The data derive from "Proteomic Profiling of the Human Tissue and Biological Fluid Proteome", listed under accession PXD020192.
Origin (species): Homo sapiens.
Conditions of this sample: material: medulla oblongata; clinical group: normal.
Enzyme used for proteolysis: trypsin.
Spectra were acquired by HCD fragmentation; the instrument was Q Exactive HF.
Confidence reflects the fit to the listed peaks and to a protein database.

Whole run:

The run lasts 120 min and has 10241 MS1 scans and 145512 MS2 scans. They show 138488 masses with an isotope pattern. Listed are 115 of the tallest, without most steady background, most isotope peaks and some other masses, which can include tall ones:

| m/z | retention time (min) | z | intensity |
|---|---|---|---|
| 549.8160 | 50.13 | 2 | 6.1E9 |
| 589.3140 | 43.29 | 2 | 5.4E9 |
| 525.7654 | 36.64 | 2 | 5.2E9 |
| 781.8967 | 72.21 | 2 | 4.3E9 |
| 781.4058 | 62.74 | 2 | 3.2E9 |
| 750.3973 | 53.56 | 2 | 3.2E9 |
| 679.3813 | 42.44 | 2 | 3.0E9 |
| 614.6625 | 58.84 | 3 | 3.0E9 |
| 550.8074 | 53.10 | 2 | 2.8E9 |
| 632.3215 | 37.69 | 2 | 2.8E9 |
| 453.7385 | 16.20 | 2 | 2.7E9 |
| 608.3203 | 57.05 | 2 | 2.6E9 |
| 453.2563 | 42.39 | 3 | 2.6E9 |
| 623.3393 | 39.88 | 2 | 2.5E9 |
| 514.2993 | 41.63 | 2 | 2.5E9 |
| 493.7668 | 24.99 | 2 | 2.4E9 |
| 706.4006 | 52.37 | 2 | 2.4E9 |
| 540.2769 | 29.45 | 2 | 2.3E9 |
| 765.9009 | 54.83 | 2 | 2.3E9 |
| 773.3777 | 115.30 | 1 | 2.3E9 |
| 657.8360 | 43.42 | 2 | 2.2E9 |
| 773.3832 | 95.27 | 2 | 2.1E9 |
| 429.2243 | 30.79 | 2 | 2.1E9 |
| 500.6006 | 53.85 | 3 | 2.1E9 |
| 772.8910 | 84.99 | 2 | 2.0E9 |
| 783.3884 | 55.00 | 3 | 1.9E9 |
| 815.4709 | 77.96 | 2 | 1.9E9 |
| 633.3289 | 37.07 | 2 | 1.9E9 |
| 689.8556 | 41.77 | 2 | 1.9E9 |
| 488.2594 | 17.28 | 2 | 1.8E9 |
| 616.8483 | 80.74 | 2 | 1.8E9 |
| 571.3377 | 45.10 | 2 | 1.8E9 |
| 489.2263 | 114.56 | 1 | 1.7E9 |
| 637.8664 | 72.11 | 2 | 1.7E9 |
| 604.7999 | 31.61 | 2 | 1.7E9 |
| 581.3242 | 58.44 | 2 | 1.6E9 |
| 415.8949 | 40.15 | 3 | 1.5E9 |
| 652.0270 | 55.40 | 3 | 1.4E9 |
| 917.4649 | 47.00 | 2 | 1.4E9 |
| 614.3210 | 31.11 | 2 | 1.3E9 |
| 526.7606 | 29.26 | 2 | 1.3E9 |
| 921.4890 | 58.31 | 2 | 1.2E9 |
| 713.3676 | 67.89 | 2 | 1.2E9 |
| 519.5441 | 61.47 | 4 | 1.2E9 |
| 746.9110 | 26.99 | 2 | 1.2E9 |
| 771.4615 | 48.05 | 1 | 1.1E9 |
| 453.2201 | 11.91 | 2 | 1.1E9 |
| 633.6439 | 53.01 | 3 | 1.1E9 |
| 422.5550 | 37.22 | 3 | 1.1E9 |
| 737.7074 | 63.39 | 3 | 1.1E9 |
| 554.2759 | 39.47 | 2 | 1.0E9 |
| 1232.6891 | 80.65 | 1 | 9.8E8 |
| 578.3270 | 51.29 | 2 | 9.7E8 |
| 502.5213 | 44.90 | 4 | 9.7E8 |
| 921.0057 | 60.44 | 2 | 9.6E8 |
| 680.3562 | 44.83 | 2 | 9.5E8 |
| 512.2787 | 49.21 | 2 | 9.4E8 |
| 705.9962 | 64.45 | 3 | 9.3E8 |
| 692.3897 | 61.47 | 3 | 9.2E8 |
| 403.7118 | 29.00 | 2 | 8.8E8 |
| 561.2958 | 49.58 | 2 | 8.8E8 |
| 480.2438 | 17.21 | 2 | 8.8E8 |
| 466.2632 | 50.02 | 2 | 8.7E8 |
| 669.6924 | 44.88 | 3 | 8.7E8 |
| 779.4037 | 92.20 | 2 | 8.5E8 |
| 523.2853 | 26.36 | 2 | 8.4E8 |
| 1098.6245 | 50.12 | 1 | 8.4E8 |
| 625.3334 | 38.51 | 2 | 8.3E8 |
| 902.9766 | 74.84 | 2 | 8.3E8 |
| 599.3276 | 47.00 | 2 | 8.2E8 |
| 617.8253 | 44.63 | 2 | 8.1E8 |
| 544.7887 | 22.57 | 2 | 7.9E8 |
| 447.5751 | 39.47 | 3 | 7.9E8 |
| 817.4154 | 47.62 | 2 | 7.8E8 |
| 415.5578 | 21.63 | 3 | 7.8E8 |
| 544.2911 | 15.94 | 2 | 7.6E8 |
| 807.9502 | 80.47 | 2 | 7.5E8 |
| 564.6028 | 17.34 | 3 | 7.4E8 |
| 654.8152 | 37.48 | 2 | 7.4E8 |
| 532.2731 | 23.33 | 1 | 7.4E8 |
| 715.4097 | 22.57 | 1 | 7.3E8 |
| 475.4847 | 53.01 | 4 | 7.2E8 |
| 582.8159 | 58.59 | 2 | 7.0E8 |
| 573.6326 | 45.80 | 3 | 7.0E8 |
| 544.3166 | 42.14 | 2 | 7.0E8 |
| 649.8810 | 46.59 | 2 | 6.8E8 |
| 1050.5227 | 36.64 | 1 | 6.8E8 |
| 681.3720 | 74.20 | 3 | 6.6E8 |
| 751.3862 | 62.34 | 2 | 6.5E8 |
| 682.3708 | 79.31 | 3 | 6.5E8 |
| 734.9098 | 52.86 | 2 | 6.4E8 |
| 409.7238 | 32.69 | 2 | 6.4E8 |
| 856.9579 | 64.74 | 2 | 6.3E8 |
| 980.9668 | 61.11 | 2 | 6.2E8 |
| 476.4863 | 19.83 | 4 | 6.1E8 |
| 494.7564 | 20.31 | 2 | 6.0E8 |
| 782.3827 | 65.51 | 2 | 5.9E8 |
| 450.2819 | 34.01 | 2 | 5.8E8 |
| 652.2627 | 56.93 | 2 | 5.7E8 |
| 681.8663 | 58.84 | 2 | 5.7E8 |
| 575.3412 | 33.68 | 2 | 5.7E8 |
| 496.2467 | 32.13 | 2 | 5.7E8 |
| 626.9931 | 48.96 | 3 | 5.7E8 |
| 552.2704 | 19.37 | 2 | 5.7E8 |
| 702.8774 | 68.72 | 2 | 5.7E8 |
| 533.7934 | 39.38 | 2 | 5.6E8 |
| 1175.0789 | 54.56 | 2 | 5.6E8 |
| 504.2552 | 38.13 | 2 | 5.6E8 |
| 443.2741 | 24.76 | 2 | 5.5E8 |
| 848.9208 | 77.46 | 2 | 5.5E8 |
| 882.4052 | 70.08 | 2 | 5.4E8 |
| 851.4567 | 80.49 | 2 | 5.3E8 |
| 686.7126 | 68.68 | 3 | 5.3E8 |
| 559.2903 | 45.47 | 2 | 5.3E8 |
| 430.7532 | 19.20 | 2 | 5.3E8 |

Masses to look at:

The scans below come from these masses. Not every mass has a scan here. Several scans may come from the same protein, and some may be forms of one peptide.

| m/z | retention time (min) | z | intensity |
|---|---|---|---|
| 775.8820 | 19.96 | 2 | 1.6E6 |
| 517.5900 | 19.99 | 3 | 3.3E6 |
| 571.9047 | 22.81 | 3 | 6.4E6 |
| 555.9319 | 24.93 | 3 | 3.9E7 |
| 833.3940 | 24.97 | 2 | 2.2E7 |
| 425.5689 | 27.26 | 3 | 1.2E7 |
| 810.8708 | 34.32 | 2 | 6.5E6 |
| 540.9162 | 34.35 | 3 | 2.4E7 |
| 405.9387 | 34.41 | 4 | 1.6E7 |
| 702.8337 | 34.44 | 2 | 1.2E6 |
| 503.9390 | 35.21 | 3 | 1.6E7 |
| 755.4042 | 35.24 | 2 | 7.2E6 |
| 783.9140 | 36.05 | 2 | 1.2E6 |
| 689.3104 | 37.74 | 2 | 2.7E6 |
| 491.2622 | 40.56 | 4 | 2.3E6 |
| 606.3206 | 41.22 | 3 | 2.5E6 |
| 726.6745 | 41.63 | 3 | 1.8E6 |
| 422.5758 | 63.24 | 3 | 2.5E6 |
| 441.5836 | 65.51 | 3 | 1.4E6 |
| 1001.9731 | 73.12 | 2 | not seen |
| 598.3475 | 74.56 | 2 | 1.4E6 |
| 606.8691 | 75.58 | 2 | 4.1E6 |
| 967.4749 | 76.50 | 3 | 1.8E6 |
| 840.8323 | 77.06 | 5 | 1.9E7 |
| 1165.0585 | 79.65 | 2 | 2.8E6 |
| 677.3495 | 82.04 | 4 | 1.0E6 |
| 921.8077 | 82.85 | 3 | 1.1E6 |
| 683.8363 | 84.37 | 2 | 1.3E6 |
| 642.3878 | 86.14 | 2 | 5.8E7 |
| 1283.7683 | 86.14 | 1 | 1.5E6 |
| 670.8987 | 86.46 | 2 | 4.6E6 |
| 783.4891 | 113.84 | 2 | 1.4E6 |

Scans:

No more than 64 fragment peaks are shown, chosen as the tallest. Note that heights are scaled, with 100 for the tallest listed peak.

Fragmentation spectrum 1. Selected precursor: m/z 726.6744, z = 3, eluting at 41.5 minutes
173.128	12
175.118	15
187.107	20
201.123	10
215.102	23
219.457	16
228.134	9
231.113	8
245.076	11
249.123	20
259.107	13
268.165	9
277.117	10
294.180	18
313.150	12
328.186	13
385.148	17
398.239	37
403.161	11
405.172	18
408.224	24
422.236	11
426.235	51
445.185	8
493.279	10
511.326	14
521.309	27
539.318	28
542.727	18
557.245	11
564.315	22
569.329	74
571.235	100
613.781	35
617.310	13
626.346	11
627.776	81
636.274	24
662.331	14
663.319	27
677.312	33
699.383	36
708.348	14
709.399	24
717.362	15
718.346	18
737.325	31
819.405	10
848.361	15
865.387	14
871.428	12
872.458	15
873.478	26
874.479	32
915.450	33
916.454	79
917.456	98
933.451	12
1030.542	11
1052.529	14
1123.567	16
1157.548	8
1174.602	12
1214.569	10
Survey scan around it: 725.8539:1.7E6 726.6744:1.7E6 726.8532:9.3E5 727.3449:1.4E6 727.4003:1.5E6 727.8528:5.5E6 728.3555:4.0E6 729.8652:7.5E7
Matched peaks:
636.274,y7
737.325,y8
865.387,y9
871.428,b7
1214.569,b10
187.107,y2-NH3
848.361,y9-NH3
Best match: KH[+57.0215]GC[+57.0215]AFLVDEVQTGGGC[+57.0215]TGK [20%] / K[+57.0215]HGC[+57.0215]AFLVDEVQTGGGC[+57.0215]TGK [5%]
The site of the modification is ambiguous.
Source protein: 4-aminobutyrate aminotransferase, mitochondrial (ABAT, P80404), if the peptide is right

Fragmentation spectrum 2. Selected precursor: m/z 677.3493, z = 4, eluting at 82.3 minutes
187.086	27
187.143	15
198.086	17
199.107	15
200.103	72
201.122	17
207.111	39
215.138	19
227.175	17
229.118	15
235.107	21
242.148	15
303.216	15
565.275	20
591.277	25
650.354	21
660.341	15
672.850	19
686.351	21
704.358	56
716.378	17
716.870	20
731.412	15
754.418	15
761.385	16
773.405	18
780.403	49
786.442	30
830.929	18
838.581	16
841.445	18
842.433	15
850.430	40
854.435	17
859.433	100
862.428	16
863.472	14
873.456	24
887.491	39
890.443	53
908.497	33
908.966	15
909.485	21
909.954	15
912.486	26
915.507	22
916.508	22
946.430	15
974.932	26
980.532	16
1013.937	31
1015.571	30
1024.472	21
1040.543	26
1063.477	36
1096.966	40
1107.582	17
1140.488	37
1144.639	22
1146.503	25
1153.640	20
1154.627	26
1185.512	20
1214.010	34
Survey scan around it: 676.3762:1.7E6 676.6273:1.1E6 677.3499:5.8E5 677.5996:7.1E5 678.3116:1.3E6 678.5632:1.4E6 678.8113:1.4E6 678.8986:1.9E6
Matched peaks:
786.442,y7
887.491,y8
1015.571,y9
1144.639,y10
672.850,y12 2+
716.378,y13 2+
780.403,y15 2+
830.929,y16 2+
859.433,y17 2+
908.966,y18 2+
199.107,b2
591.277,b6
704.358,b7
890.443,b8
850.430,y17-H2O 2+
686.351,b7-H2O
Best match: TPSAAYLWVGTGASEAEKTGAQELLR [99%]
Source protein: Gelsolin (GSN, P06396)

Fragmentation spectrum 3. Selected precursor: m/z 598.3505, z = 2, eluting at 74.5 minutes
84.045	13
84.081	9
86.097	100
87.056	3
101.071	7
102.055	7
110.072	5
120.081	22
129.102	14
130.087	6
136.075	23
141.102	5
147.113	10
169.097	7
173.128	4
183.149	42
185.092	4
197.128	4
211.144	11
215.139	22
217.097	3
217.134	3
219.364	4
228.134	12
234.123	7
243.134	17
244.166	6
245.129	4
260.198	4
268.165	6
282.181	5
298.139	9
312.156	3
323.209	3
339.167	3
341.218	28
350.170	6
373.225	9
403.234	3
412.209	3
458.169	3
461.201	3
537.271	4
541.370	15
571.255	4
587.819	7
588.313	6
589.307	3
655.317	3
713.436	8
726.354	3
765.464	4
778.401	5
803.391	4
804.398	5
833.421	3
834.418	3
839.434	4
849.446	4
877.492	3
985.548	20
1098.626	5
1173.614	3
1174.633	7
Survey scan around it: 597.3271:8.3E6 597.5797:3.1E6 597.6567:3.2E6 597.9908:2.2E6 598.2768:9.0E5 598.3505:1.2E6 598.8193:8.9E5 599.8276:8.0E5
Matched peaks:
147.113,y1
260.198,y2
541.370,y5
765.464,y7
985.548,y9
1098.626,y10
211.144,b2
268.165,b3
655.317,b6
412.209,b8 2+
129.102,y1-H2O
130.087,y1-NH3
183.149,a2
141.102,internal-PA-CO
169.097,internal-PA
282.181,internal-PAL
84.081,K-NH3 immonium
86.097,L/I immonium
110.072,H immonium
136.075,Y immonium
Best match: PIGYSHPALLK [90%]
Source protein: 4-aminobutyrate aminotransferase, mitochondrial (ABAT, P80404)

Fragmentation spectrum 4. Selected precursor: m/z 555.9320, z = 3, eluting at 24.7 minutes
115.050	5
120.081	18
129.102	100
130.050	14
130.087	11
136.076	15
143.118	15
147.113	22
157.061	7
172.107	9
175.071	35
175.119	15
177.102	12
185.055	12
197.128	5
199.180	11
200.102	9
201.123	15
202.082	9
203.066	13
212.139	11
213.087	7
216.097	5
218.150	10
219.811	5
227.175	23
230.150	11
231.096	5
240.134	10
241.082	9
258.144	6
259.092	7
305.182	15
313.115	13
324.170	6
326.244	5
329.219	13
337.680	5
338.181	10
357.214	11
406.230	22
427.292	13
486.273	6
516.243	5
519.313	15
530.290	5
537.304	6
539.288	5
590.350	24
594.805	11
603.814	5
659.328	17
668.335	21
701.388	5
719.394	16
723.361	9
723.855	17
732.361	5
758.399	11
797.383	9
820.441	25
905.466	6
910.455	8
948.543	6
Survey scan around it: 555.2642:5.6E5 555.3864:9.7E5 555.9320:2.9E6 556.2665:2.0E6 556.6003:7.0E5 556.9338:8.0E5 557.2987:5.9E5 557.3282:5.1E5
Matched peaks:
147.113,y1
218.150,y2
305.182,y3
406.230,y4
519.313,y5
590.350,y6
719.394,y7
820.441,y8
948.543,y9
539.288,y10 2+
603.814,y11 2+
668.335,y12 2+
732.361,y13 2+
203.066,b2
129.102,y1-H2O
130.087,y1-NH3
201.123,y2-NH3
701.388,y7-H2O
530.290,y10-H2O 2+
594.805,y11-H2O 2+
659.328,y12-H2O 2+
723.361,y13-H2O 2+
723.855,y13-NH3 2+
185.055,b2-H2O
313.115,b3-H2O
175.071,a2
212.139,internal-KT-H2O
213.087,internal-TE-H2O
216.097,internal-SQ
230.150,internal-KT
231.096,internal-TE
240.134,internal-EK-H2O
241.082,internal-EE-H2O
258.144,internal-EK
259.092,internal-EE
Best match: DSQEEEKTEALTSAK [99%]
Source protein: Gelsolin (GSN, P06396)

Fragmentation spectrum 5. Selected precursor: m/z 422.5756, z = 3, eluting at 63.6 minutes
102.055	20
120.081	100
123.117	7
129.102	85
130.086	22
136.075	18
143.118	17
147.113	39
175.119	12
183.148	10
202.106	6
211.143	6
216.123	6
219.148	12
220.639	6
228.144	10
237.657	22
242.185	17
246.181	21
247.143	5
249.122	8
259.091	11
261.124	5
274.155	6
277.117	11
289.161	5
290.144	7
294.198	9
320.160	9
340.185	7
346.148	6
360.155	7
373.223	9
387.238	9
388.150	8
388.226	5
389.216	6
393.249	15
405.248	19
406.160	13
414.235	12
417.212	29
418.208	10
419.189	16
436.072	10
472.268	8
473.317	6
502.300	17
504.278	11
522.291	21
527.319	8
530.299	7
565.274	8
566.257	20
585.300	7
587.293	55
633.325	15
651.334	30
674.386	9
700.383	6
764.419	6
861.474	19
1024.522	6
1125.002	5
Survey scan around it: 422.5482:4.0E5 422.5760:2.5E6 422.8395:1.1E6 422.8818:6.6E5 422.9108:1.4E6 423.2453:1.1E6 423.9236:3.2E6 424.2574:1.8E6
Matched peaks:
147.113,y1
246.181,y2
393.249,y3
522.291,y4
651.334,y5
764.419,y6
861.474,y7
242.185,b2
405.248,b3
502.300,b4
129.102,y1-H2O
130.086,y1-NH3
504.278,y4-H2O
633.325,y5-H2O
387.238,b3-H2O
388.226,b3-NH3
183.148,internal-PL-CO
211.143,internal-PL
219.148,internal-FV-CO
247.143,internal-FV
249.122,internal-EF-CO
259.091,internal-EE
261.124,internal-YP
277.117,internal-EF
340.185,internal-PLE
388.150,internal-EEF-H2O
389.216,internal-KYP
406.160,internal-EEF
102.055,E immonium
120.081,F immonium
136.075,Y immonium
Best match: LKYPLEEFVK [99%]
Source protein: 4-aminobutyrate aminotransferase, mitochondrial (ABAT, P80404)

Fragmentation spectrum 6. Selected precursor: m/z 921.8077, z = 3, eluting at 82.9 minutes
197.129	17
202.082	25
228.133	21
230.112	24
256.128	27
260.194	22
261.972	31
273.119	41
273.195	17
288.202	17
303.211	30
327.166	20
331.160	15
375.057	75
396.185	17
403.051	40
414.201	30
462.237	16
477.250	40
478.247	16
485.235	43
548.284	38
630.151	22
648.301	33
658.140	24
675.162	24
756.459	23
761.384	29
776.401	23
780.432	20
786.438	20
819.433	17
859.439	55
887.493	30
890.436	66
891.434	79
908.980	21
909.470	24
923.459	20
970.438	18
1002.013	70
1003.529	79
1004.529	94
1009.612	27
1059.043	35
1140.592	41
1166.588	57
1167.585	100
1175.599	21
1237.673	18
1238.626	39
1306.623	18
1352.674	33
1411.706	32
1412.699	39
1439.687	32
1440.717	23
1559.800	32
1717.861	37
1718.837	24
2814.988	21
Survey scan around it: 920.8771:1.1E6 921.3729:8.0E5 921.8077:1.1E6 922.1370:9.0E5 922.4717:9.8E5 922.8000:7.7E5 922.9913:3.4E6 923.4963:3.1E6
Matched peaks:
288.202,y2
786.438,y7
887.493,y8
1559.800,y15
1717.861,y17
859.439,y17 2+
908.980,y18 2+
1002.013,y19 2+
1175.599,y22 2+
256.128,b2
414.201,b4
485.235,b5
648.301,b6
761.384,b7
1166.588,y22-H2O 2+
396.185,b4-H2O
228.133,a2
230.112,internal-SAA
327.166,internal-PSAA
Best match: [+57.0215]-TPSAAYLWVGTGASEAEKTGAQELLR [35%]
Source protein: Gelsolin (GSN, P06396), if the peptide is right

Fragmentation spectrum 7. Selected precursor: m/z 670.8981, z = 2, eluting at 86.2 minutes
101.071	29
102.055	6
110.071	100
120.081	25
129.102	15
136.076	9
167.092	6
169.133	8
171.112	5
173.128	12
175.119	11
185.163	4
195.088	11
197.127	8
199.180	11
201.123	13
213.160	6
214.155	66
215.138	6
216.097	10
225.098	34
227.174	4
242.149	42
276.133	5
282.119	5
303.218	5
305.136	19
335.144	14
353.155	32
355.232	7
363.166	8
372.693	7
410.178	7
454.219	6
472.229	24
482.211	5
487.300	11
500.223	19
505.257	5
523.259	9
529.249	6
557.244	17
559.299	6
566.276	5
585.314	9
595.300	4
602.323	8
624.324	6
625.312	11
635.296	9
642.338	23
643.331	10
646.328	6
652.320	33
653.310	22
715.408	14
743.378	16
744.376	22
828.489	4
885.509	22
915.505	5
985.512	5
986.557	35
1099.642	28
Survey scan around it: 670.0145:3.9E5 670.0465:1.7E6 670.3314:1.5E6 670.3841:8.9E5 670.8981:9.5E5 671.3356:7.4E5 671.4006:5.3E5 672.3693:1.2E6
Matched peaks:
175.119,y1
487.300,y4
602.323,y5
715.408,y6
828.489,y7
885.509,y8
986.557,y9
1099.642,y10
242.149,b2
355.232,b3
101.071,a1
214.155,a2
Best match: [+57.0215]-ALLTGLLDLQAR [65%]
Source protein: 4-aminobutyrate aminotransferase, mitochondrial (ABAT, P80404), if the peptide is right

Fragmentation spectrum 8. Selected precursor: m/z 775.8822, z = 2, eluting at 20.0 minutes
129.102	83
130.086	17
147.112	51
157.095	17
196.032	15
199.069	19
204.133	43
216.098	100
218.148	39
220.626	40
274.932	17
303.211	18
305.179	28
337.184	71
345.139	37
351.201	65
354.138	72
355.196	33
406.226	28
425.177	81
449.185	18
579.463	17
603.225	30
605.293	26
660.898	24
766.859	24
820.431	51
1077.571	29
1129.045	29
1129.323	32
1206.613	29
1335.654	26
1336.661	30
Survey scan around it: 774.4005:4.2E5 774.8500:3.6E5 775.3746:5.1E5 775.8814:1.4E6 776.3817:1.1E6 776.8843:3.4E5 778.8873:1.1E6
Relative to scan 4, the neutral mass is about 115.02 Da lighter. Shared peaks include scan 4's y1, y2, y3, y4 and y8.
Matched peaks:
147.112,y1
218.148,y2
305.179,y3
406.226,y4
820.431,y8
1077.571,y10
1206.613,y11
1335.654,y12
216.098,b2
345.139,b3
603.225,b5
129.102,y1-H2O
130.086,y1-NH3
199.069,b2-NH3
1336.661,y12 isotope
Best match: SQEEEKTEALTSAK [99%]
Source protein: Gelsolin (GSN, P06396)

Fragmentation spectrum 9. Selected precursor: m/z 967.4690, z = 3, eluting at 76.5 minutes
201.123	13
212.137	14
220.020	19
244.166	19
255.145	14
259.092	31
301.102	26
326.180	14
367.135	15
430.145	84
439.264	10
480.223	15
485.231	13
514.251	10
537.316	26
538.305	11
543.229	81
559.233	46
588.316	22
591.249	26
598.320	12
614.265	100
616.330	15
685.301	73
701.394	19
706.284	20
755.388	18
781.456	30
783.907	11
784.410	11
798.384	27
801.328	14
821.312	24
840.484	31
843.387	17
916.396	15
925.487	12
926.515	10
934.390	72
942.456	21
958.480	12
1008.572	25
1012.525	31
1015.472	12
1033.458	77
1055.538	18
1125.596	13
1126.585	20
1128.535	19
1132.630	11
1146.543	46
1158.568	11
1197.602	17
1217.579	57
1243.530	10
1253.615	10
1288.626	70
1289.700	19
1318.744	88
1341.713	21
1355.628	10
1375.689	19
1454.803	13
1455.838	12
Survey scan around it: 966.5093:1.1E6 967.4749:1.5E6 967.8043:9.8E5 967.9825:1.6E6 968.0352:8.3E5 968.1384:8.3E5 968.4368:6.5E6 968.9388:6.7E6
Matched peaks:
588.316,y5
701.394,y6
925.487,y8
1012.525,y9
1125.596,y10
1375.689,y12
514.251,b3
Best match: [+57.0215]-NWRDPDQTDGLGLSYLSSHIANVER [35%]
Source protein: Gelsolin (GSN, P06396), if the peptide is right

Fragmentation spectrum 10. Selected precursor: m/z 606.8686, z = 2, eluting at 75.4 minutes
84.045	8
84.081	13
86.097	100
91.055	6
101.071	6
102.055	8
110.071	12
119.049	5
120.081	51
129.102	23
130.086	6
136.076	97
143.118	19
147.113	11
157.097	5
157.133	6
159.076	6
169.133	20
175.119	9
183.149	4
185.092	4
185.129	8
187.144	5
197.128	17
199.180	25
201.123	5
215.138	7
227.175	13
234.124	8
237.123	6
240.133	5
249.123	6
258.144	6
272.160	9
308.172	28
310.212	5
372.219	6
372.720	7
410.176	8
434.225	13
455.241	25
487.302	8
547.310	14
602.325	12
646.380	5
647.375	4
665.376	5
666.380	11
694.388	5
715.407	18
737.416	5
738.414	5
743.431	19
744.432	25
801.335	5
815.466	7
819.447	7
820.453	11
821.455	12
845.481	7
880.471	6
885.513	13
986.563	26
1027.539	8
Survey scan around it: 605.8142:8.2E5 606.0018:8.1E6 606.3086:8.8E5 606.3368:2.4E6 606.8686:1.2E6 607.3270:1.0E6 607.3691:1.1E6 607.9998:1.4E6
Matched peaks:
175.119,y1
487.302,y4
602.325,y5
715.407,y6
885.513,y8
986.563,y9
227.175,b2
310.212,b3-H2O
199.180,a2
272.160,internal-LTG
84.045,Q-NH3 immonium
86.097,L/I immonium
101.071,Q immonium
Best match: LLTGLLDLQAR [95%]
Source protein: 4-aminobutyrate aminotransferase, mitochondrial (ABAT, P80404)

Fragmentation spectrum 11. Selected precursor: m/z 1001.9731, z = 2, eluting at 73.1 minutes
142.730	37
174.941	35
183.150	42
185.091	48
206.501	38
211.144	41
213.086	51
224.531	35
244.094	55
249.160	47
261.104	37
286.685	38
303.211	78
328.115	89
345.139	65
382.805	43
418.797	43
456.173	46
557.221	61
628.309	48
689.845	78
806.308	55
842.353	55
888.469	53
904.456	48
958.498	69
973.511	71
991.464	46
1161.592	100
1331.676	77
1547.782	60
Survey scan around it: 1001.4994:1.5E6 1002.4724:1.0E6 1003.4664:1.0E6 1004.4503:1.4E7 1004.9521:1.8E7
Matched peaks:
628.309,y6
904.456,y8
1161.592,y11
1547.782,y15
213.086,b2
328.115,b3
456.173,b4
557.221,b5
842.353,b8
185.091,a2
244.094,internal-DQ
345.139,internal-DQT
Best match: DPDQTDGLGLSYLSSHIAN [90%]
Source protein: Gelsolin (GSN, P06396)

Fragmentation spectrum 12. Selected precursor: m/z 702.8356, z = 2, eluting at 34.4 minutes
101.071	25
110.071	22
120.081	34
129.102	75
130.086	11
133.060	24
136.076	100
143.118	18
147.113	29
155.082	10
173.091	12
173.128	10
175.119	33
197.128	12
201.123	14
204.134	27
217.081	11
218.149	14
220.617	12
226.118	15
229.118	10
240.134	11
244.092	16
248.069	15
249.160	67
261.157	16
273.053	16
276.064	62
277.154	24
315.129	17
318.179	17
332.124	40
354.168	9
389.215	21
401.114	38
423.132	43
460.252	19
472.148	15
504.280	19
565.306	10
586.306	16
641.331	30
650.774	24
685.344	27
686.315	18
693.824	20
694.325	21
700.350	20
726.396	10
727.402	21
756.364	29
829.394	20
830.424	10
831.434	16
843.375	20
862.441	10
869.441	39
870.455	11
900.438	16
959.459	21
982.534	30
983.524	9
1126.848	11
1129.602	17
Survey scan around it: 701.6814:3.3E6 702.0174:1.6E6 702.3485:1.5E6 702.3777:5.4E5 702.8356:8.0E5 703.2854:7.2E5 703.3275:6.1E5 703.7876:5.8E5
Matched peaks:
147.113,y1
204.134,y2
504.280,y5
641.331,y6
756.364,y7
869.441,y8
982.534,y9
1129.602,y10
565.306,y10 2+
276.064,b2
423.132,b3
129.102,y1-H2O
130.086,y1-NH3
248.069,a2
693.824,precursor-H2O 2+
694.325,precursor-NH3 2+
110.071,H immonium
120.081,F immonium
Best match: DC[+57.0215]FILDHGKDGK [99%]
Source protein: Gelsolin (GSN, P06396)

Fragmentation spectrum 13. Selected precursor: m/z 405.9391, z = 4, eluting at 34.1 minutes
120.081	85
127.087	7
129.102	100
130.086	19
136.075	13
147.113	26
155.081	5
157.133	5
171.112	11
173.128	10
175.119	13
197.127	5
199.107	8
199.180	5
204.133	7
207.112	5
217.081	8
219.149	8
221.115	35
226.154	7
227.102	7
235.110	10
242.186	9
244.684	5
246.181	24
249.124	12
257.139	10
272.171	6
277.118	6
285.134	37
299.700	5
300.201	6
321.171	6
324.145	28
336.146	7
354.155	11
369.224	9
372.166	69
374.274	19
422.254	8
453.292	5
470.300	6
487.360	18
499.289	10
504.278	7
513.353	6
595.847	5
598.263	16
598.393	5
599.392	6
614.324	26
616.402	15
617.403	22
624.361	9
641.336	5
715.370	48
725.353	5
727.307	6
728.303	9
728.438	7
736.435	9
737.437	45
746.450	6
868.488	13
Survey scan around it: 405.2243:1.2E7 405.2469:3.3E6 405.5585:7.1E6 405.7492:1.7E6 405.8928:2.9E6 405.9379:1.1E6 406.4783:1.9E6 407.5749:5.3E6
Against scan 12, the neutral mass is about 216.07 Da heavier. The peaks in common include scan 12's y1, y2, y5 and y6.
Matched peaks:
147.113,y1
204.133,y2
504.278,y5
641.336,y6
321.171,y6 2+
217.081,b2
129.102,y1-H2O
130.086,y1-NH3
120.081,F immonium
Best match: SEDC[+57.0215]FILDHGKDGK [90%]
Source protein: Gelsolin (GSN, P06396)
Likely interfering peptide: HFSPEELKVK [z=3] - y2 246.181, b2 285.134, b3 372.166, y3 374.274, y4 487.360, b5 598.263, y5 616.402, b6 727.307

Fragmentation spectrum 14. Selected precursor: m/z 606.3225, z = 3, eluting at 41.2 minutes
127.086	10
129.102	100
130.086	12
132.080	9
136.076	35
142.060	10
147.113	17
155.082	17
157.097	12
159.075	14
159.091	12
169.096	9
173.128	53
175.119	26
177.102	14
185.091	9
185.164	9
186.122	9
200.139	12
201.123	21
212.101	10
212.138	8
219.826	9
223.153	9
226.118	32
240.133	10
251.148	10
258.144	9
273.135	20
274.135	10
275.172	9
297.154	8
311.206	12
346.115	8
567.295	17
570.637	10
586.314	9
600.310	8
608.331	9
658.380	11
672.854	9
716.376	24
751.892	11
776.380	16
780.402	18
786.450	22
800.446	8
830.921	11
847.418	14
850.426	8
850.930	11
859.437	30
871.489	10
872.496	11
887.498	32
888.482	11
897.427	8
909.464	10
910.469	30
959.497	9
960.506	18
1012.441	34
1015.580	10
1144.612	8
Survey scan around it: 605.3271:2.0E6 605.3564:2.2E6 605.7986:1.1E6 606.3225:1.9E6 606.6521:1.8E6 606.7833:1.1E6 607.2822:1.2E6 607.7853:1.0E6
Against scan 2, this peptide measures about 889.42 Da lighter. The peaks in common include that scan's y7, y8, y9, y12 2+, y13 2+, y15 2+, y16 2+ and y17 2+.
Matched peaks:
175.119,y1
658.380,y5
786.450,y7
887.498,y8
1015.580,y9
1144.612,y10
608.331,y11 2+
672.854,y12 2+
716.376,y13 2+
751.892,y14 2+
780.402,y15 2+
830.921,y16 2+
859.437,y17 2+
157.097,b2
258.144,b3
850.426,y17-H2O 2+
850.930,y17-NH3 2+
240.133,b3-H2O
297.154,b4-H2O
129.102,a2
600.310,precursor-H2O 3+
Best match: VGTGASEAEKTGAQELLR [99%]
Source protein: Gelsolin (GSN, P06396)

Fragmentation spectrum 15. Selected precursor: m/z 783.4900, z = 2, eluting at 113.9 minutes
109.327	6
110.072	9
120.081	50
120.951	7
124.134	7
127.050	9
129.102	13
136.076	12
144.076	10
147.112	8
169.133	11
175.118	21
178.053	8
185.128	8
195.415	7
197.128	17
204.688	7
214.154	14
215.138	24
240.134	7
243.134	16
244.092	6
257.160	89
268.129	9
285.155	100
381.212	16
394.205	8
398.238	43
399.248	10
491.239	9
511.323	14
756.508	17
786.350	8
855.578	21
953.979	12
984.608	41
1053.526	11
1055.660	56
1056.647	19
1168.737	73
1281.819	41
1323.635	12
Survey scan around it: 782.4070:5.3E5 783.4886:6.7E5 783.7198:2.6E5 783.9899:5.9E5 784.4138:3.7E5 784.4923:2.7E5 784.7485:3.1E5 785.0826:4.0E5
Matched peaks:
175.118,y1
756.508,y6
855.578,y7
984.608,y8
1055.660,y9
1168.737,y10
1281.819,y11
285.155,b2
398.238,b3
511.323,b4
268.129,b2-NH3
381.212,b3-NH3
144.076,a1
257.160,a2
185.128,internal-LA
Best match: [+57.0215]-NLLLAEVINIIKR [35%]
Source protein: 4-aminobutyrate aminotransferase, mitochondrial (ABAT, P80404), if the peptide is right

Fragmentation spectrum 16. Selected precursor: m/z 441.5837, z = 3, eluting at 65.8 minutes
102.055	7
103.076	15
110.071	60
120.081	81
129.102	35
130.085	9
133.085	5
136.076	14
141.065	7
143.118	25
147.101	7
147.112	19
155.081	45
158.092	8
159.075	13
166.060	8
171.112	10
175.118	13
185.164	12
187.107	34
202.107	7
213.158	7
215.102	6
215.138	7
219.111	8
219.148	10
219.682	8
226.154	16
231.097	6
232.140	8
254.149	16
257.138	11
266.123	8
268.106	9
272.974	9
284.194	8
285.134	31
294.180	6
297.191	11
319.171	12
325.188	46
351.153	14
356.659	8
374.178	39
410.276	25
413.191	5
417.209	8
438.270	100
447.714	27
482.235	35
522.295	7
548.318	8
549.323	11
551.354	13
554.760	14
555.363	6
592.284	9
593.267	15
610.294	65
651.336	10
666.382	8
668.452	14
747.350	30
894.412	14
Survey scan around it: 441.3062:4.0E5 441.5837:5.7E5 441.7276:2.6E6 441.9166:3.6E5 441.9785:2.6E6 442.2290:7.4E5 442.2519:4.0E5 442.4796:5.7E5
Matched peaks:
147.112,y1
522.295,y4
651.336,y5
171.112,b1
129.102,y1-H2O
130.085,y1-NH3
143.118,a1
102.055,E immonium
120.081,F immonium
136.076,Y immonium
Best match: [+57.0215]-LKYPLEEFVK [30%]
Source protein: 4-aminobutyrate aminotransferase, mitochondrial (ABAT, P80404), if the peptide is right

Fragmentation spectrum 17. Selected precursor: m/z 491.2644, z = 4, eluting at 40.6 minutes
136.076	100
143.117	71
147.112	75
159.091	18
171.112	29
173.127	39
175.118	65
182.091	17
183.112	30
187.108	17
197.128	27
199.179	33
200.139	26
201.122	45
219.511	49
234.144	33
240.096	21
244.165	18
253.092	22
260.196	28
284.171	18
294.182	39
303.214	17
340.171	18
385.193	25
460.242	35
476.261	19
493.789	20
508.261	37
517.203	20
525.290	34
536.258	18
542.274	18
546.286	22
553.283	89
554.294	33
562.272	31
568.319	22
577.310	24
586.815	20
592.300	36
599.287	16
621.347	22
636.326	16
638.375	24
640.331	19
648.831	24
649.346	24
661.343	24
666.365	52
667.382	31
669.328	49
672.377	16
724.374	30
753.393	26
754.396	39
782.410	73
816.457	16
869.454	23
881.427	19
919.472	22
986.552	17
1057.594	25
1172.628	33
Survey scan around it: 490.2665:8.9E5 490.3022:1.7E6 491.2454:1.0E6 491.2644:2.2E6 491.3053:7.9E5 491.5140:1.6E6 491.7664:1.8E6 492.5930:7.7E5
Matched peaks:
147.112,y1
284.171,y2
568.319,y5
667.382,y6
782.410,y7
919.472,y8
460.242,y8 2+
592.300,y10 2+
648.831,y11 2+
385.193,b3
553.283,b5
666.365,b6
536.258,b5-NH3
649.346,b6-NH3
525.290,a5
638.375,a6
517.203,internal-TYHD
136.076,Y immonium
Best match: [+57.0215]-GNRPAILTYHDVGLNHK [70%]
Source protein: Protein NDRG4 (NDRG4, Q9ULP0), if the peptide is right

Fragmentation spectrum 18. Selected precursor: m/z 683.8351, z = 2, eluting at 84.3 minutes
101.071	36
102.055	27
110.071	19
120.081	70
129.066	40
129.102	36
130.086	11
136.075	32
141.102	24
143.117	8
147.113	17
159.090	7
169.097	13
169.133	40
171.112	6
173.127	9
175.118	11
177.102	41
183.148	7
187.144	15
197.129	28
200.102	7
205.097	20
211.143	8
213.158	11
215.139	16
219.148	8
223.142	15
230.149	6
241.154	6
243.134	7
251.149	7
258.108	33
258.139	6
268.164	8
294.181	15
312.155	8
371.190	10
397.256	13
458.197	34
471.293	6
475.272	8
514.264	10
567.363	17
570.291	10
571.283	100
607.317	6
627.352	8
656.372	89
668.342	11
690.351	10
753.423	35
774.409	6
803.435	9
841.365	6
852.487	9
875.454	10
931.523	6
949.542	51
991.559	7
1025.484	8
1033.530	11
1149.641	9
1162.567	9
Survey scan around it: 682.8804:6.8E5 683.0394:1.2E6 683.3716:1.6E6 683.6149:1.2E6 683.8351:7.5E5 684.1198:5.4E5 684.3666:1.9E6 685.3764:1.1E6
Matched peaks:
147.113,y1
294.181,y2
514.264,y4
627.352,y5
774.409,y6
875.454,y7
1033.530,y9
1162.567,y10
205.097,b2
129.102,y1-H2O
130.086,y1-NH3
177.102,a2
102.055,E immonium
120.081,F immonium
136.075,Y immonium
Best match: GFESATFLGYFK [95%]
Source protein: Gelsolin (GSN, P06396)

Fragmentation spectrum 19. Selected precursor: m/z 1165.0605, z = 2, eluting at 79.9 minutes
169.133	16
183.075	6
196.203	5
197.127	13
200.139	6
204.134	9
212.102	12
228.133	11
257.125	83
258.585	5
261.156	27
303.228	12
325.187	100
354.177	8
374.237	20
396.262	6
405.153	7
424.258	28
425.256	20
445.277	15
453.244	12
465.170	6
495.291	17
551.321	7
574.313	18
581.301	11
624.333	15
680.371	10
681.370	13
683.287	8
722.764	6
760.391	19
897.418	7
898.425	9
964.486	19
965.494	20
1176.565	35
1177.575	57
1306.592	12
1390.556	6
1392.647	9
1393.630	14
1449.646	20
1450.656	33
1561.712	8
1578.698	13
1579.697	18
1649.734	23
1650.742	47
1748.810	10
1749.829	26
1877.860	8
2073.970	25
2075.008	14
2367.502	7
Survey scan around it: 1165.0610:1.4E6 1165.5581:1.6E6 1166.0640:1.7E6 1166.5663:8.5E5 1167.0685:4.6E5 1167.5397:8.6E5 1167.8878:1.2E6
Matched peaks:
204.134,y2
261.156,y3
374.237,y4
445.277,y5
574.313,y6
760.391,y7
964.486,y9
1176.565,y11
1392.647,y13
1449.646,y14
1578.698,y15
1649.734,y16
1748.810,y17
257.125,b2
354.177,b3
453.244,b4
581.301,b5
680.371,b6
228.133,internal-LGG
325.187,internal-QPV
495.291,internal-PVQVA
624.333,internal-PVQVAE
965.494,y9 isotope
1450.656,y14 isotope
1579.697,y15 isotope
Best match: [+57.0215]-AQPVQVAEGSEPDGFWEALGGK [70%]
Source protein: Gelsolin (GSN, P06396), if the peptide is right

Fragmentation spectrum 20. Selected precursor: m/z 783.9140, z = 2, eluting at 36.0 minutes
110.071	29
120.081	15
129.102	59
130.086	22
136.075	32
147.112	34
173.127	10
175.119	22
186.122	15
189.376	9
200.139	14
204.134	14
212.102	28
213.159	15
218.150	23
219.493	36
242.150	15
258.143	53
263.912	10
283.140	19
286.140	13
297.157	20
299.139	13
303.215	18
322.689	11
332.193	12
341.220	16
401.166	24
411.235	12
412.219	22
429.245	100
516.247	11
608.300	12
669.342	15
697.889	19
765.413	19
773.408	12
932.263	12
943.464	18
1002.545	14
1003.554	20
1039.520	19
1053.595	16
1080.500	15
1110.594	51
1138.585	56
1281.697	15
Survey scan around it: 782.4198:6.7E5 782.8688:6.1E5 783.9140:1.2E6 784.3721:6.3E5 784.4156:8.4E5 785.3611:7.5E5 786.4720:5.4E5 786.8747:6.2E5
Matched peaks:
147.112,y1
218.150,y2
332.193,y3
429.245,y4
1053.595,y10
1281.697,y12
697.889,y13 2+
286.140,b2
401.166,b3
1039.520,b9
1138.585,b10
129.102,y1-H2O
130.086,y1-NH3
200.139,y2-H2O
411.235,y4-H2O
412.219,y4-NH3
765.413,y8-H2O
258.143,a2
1110.594,a10
212.102,internal-PN
283.140,internal-PNA
Best match: [+57.0215]-DLDINRPGTVPNAK [85%]
Source protein: Protein NDRG4 (NDRG4, Q9ULP0)

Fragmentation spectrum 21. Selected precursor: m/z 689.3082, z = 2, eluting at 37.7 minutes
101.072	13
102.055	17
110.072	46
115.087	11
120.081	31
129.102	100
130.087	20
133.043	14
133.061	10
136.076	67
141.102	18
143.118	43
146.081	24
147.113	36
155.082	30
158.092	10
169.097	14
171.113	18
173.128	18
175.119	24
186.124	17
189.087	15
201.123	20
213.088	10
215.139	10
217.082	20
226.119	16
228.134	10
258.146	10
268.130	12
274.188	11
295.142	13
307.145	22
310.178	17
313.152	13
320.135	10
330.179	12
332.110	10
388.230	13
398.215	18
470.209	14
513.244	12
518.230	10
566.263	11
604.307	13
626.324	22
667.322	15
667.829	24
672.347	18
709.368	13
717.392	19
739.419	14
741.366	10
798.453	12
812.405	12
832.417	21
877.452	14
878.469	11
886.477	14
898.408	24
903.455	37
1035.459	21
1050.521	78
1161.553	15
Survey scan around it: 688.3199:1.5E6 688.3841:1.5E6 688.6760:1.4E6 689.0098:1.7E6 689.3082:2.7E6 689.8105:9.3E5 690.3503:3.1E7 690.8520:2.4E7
Relative to scan 13, this peptide measures about 243.13 Da lighter. Shared peaks include scan 13's b2 and y1. Shifted by that mass: scan 13's y6 to 398.215 (y3 here).
Matched peaks:
147.113,y1
398.215,y3
513.244,y4
626.324,y5
739.419,y6
886.477,y7
1161.553,y9
217.082,b2
332.110,b3
129.102,y1-H2O
130.087,y1-NH3
186.124,y2-H2O
189.087,a2
102.055,E immonium
110.072,H immonium
120.081,F immonium
133.043,C(cam) immonium
Best match: SEDC[+57.0215]FILDH[+57.0215]GK [75%]
Source protein: Gelsolin (GSN, P06396), if the peptide is right

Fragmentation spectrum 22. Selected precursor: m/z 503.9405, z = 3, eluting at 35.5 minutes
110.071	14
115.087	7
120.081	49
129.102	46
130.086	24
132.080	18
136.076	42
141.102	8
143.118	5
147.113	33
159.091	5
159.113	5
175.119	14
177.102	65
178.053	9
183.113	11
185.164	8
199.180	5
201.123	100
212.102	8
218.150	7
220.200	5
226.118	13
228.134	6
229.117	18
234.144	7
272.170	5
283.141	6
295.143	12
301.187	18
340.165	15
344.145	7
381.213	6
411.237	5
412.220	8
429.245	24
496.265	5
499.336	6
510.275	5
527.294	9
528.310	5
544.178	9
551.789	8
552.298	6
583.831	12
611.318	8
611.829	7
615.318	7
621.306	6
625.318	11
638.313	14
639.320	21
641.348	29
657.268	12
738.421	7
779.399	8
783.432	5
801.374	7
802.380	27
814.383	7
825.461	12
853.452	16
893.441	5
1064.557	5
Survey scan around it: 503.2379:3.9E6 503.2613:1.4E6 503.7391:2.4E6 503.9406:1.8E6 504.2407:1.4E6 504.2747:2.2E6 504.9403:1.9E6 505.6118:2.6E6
Relative to scan 20, this peptide measures about 57.01 Da lighter. The peaks in common include scan 20's y1, y2 and y4. Moved by the same mass: scan 20's b3 to 344.145.
Matched peaks:
147.113,y1
218.150,y2
429.245,y4
528.310,y5
783.432,y8
527.294,y10 2+
583.831,y11 2+
641.348,y12 2+
229.117,b2
344.145,b3
129.102,y1-H2O
130.086,y1-NH3
411.237,y4-H2O
412.220,y4-NH3
638.313,b12-NH3 2+
201.123,a2
283.141,internal-PNA
Best match: DLDINRPGTVPNAK [99%]
Source protein: Protein NDRG4 (NDRG4, Q9ULP0)

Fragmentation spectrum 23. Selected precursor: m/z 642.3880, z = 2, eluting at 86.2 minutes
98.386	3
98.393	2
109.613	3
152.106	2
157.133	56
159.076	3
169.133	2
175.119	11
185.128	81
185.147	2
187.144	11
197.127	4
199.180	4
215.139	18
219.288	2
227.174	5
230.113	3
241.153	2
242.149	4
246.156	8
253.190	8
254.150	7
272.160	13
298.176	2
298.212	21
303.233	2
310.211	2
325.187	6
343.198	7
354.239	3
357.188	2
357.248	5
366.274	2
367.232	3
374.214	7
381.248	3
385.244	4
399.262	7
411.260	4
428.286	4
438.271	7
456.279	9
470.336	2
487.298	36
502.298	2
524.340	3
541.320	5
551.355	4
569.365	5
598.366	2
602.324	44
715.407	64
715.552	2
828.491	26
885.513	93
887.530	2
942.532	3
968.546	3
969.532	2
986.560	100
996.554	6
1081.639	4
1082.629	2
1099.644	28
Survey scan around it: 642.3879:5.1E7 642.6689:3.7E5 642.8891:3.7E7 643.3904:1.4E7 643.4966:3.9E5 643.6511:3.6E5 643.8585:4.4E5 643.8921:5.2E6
Compared with scan 10, this peptide measures about 71.04 Da heavier. The peaks in common include scan 10's y1, y4, y5, y6, y8 and y9. Shifted by that mass: scan 10's b2 to 298.212 (b3 here).
Matched peaks:
175.119,y1
246.156,y2
374.214,y3
487.298,y4
602.324,y5
715.407,y6
828.491,y7
885.513,y8
986.560,y9
1099.644,y10
185.128,b2
298.212,b3
399.262,b4
456.279,b5
569.365,b6
357.188,y3-NH3
968.546,y9-H2O
969.532,y9-NH3
1081.639,y10-H2O
541.320,y10-H2O 2+
381.248,b4-H2O
438.271,b5-H2O
551.355,b6-H2O
157.133,a2
428.286,a5
159.076,internal-TG
187.144,internal-LT-CO
197.127,internal-LT-H2O
199.180,internal-LL-CO
215.139,internal-LT
227.174,internal-LL
242.149,internal-LQ
254.150,internal-LTG-H2O
272.160,internal-LTG
385.244,internal-LLTG
Best match: ALLTGLLDLQAR [99%]
Source protein: 4-aminobutyrate aminotransferase, mitochondrial (ABAT, P80404)

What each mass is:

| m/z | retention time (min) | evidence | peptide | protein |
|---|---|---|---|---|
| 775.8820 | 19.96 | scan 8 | SQEEEKTEALTSAK | GSN |
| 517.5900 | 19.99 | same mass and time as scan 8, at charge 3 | SQEEEKTEALTSAK | GSN |
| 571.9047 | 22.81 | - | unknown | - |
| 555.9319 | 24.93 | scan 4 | DSQEEEKTEALTSAK | GSN |
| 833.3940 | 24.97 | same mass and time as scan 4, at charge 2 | DSQEEEKTEALTSAK | GSN |
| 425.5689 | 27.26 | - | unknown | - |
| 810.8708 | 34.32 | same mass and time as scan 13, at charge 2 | SEDC[+57.0215]FILDHGKDGK | GSN |
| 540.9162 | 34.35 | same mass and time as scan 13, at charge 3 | SEDC[+57.0215]FILDHGKDGK | GSN |
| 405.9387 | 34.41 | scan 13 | SEDC[+57.0215]FILDHGKDGK | GSN |
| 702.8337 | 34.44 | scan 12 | DC[+57.0215]FILDHGKDGK | GSN |
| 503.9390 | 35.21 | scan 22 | DLDINRPGTVPNAK | NDRG4 |
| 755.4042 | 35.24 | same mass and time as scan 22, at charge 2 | DLDINRPGTVPNAK | NDRG4 |
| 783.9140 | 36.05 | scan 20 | [+57.0215]-DLDINRPGTVPNAK | NDRG4 |
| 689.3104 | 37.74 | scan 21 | SEDC[+57.0215]FILDH[+57.0215]GK (uncertain) | GSN, if the peptide is right |
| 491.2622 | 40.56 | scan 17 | [+57.0215]-GNRPAILTYHDVGLNHK (uncertain) | NDRG4, if the peptide is right |
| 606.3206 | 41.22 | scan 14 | VGTGASEAEKTGAQELLR | GSN |
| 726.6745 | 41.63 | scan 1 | KH[+57.0215]GC[+57.0215]AFLVDEVQTGGGC[+57.0215]TGK (only a guess) | ABAT, if the peptide is right |
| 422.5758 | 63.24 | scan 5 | LKYPLEEFVK | ABAT |
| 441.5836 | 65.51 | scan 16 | [+57.0215]-LKYPLEEFVK (only a guess) | ABAT, if the peptide is right |
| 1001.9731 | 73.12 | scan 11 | DPDQTDGLGLSYLSSHIAN | GSN |
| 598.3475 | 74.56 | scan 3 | PIGYSHPALLK | ABAT |
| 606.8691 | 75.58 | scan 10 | LLTGLLDLQAR | ABAT |
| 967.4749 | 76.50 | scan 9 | [+57.0215]-NWRDPDQTDGLGLSYLSSHIANVER (only a guess) | GSN, if the peptide is right |
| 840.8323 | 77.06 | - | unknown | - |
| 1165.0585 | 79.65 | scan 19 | [+57.0215]-AQPVQVAEGSEPDGFWEALGGK (uncertain) | GSN, if the peptide is right |
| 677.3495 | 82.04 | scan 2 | TPSAAYLWVGTGASEAEKTGAQELLR | GSN |
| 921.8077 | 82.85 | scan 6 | [+57.0215]-TPSAAYLWVGTGASEAEKTGAQELLR (only a guess) | GSN, if the peptide is right |
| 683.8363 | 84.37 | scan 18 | GFESATFLGYFK | GSN |
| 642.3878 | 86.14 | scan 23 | ALLTGLLDLQAR | ABAT |
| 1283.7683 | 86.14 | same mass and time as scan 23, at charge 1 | ALLTGLLDLQAR | ABAT |
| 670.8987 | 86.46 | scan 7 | [+57.0215]-ALLTGLLDLQAR (uncertain) | ABAT, if the peptide is right |
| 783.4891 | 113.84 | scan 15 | [+57.0215]-NLLLAEVINIIKR (only a guess) | ABAT, if the peptide is right |

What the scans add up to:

- Scans 2, 4, 8, 11, 12, 13, 14 and 18: 8 peptides of Gelsolin (GSN, P06396). These scans cover residues 151-162, 328-341, 398-416, 598-623 and 714-728 of its 782 residues. Scans 6, 9, 19 and 21 may belong here too.
- Scans 3, 5, 10 and 23: 4 peptides of 4-aminobutyrate aminotransferase, mitochondrial (ABAT, P80404). These scans cover residues 104-114, 251-260 and 414-425 of its 500 residues. Scans 1, 7, 15 and 16 may belong here too.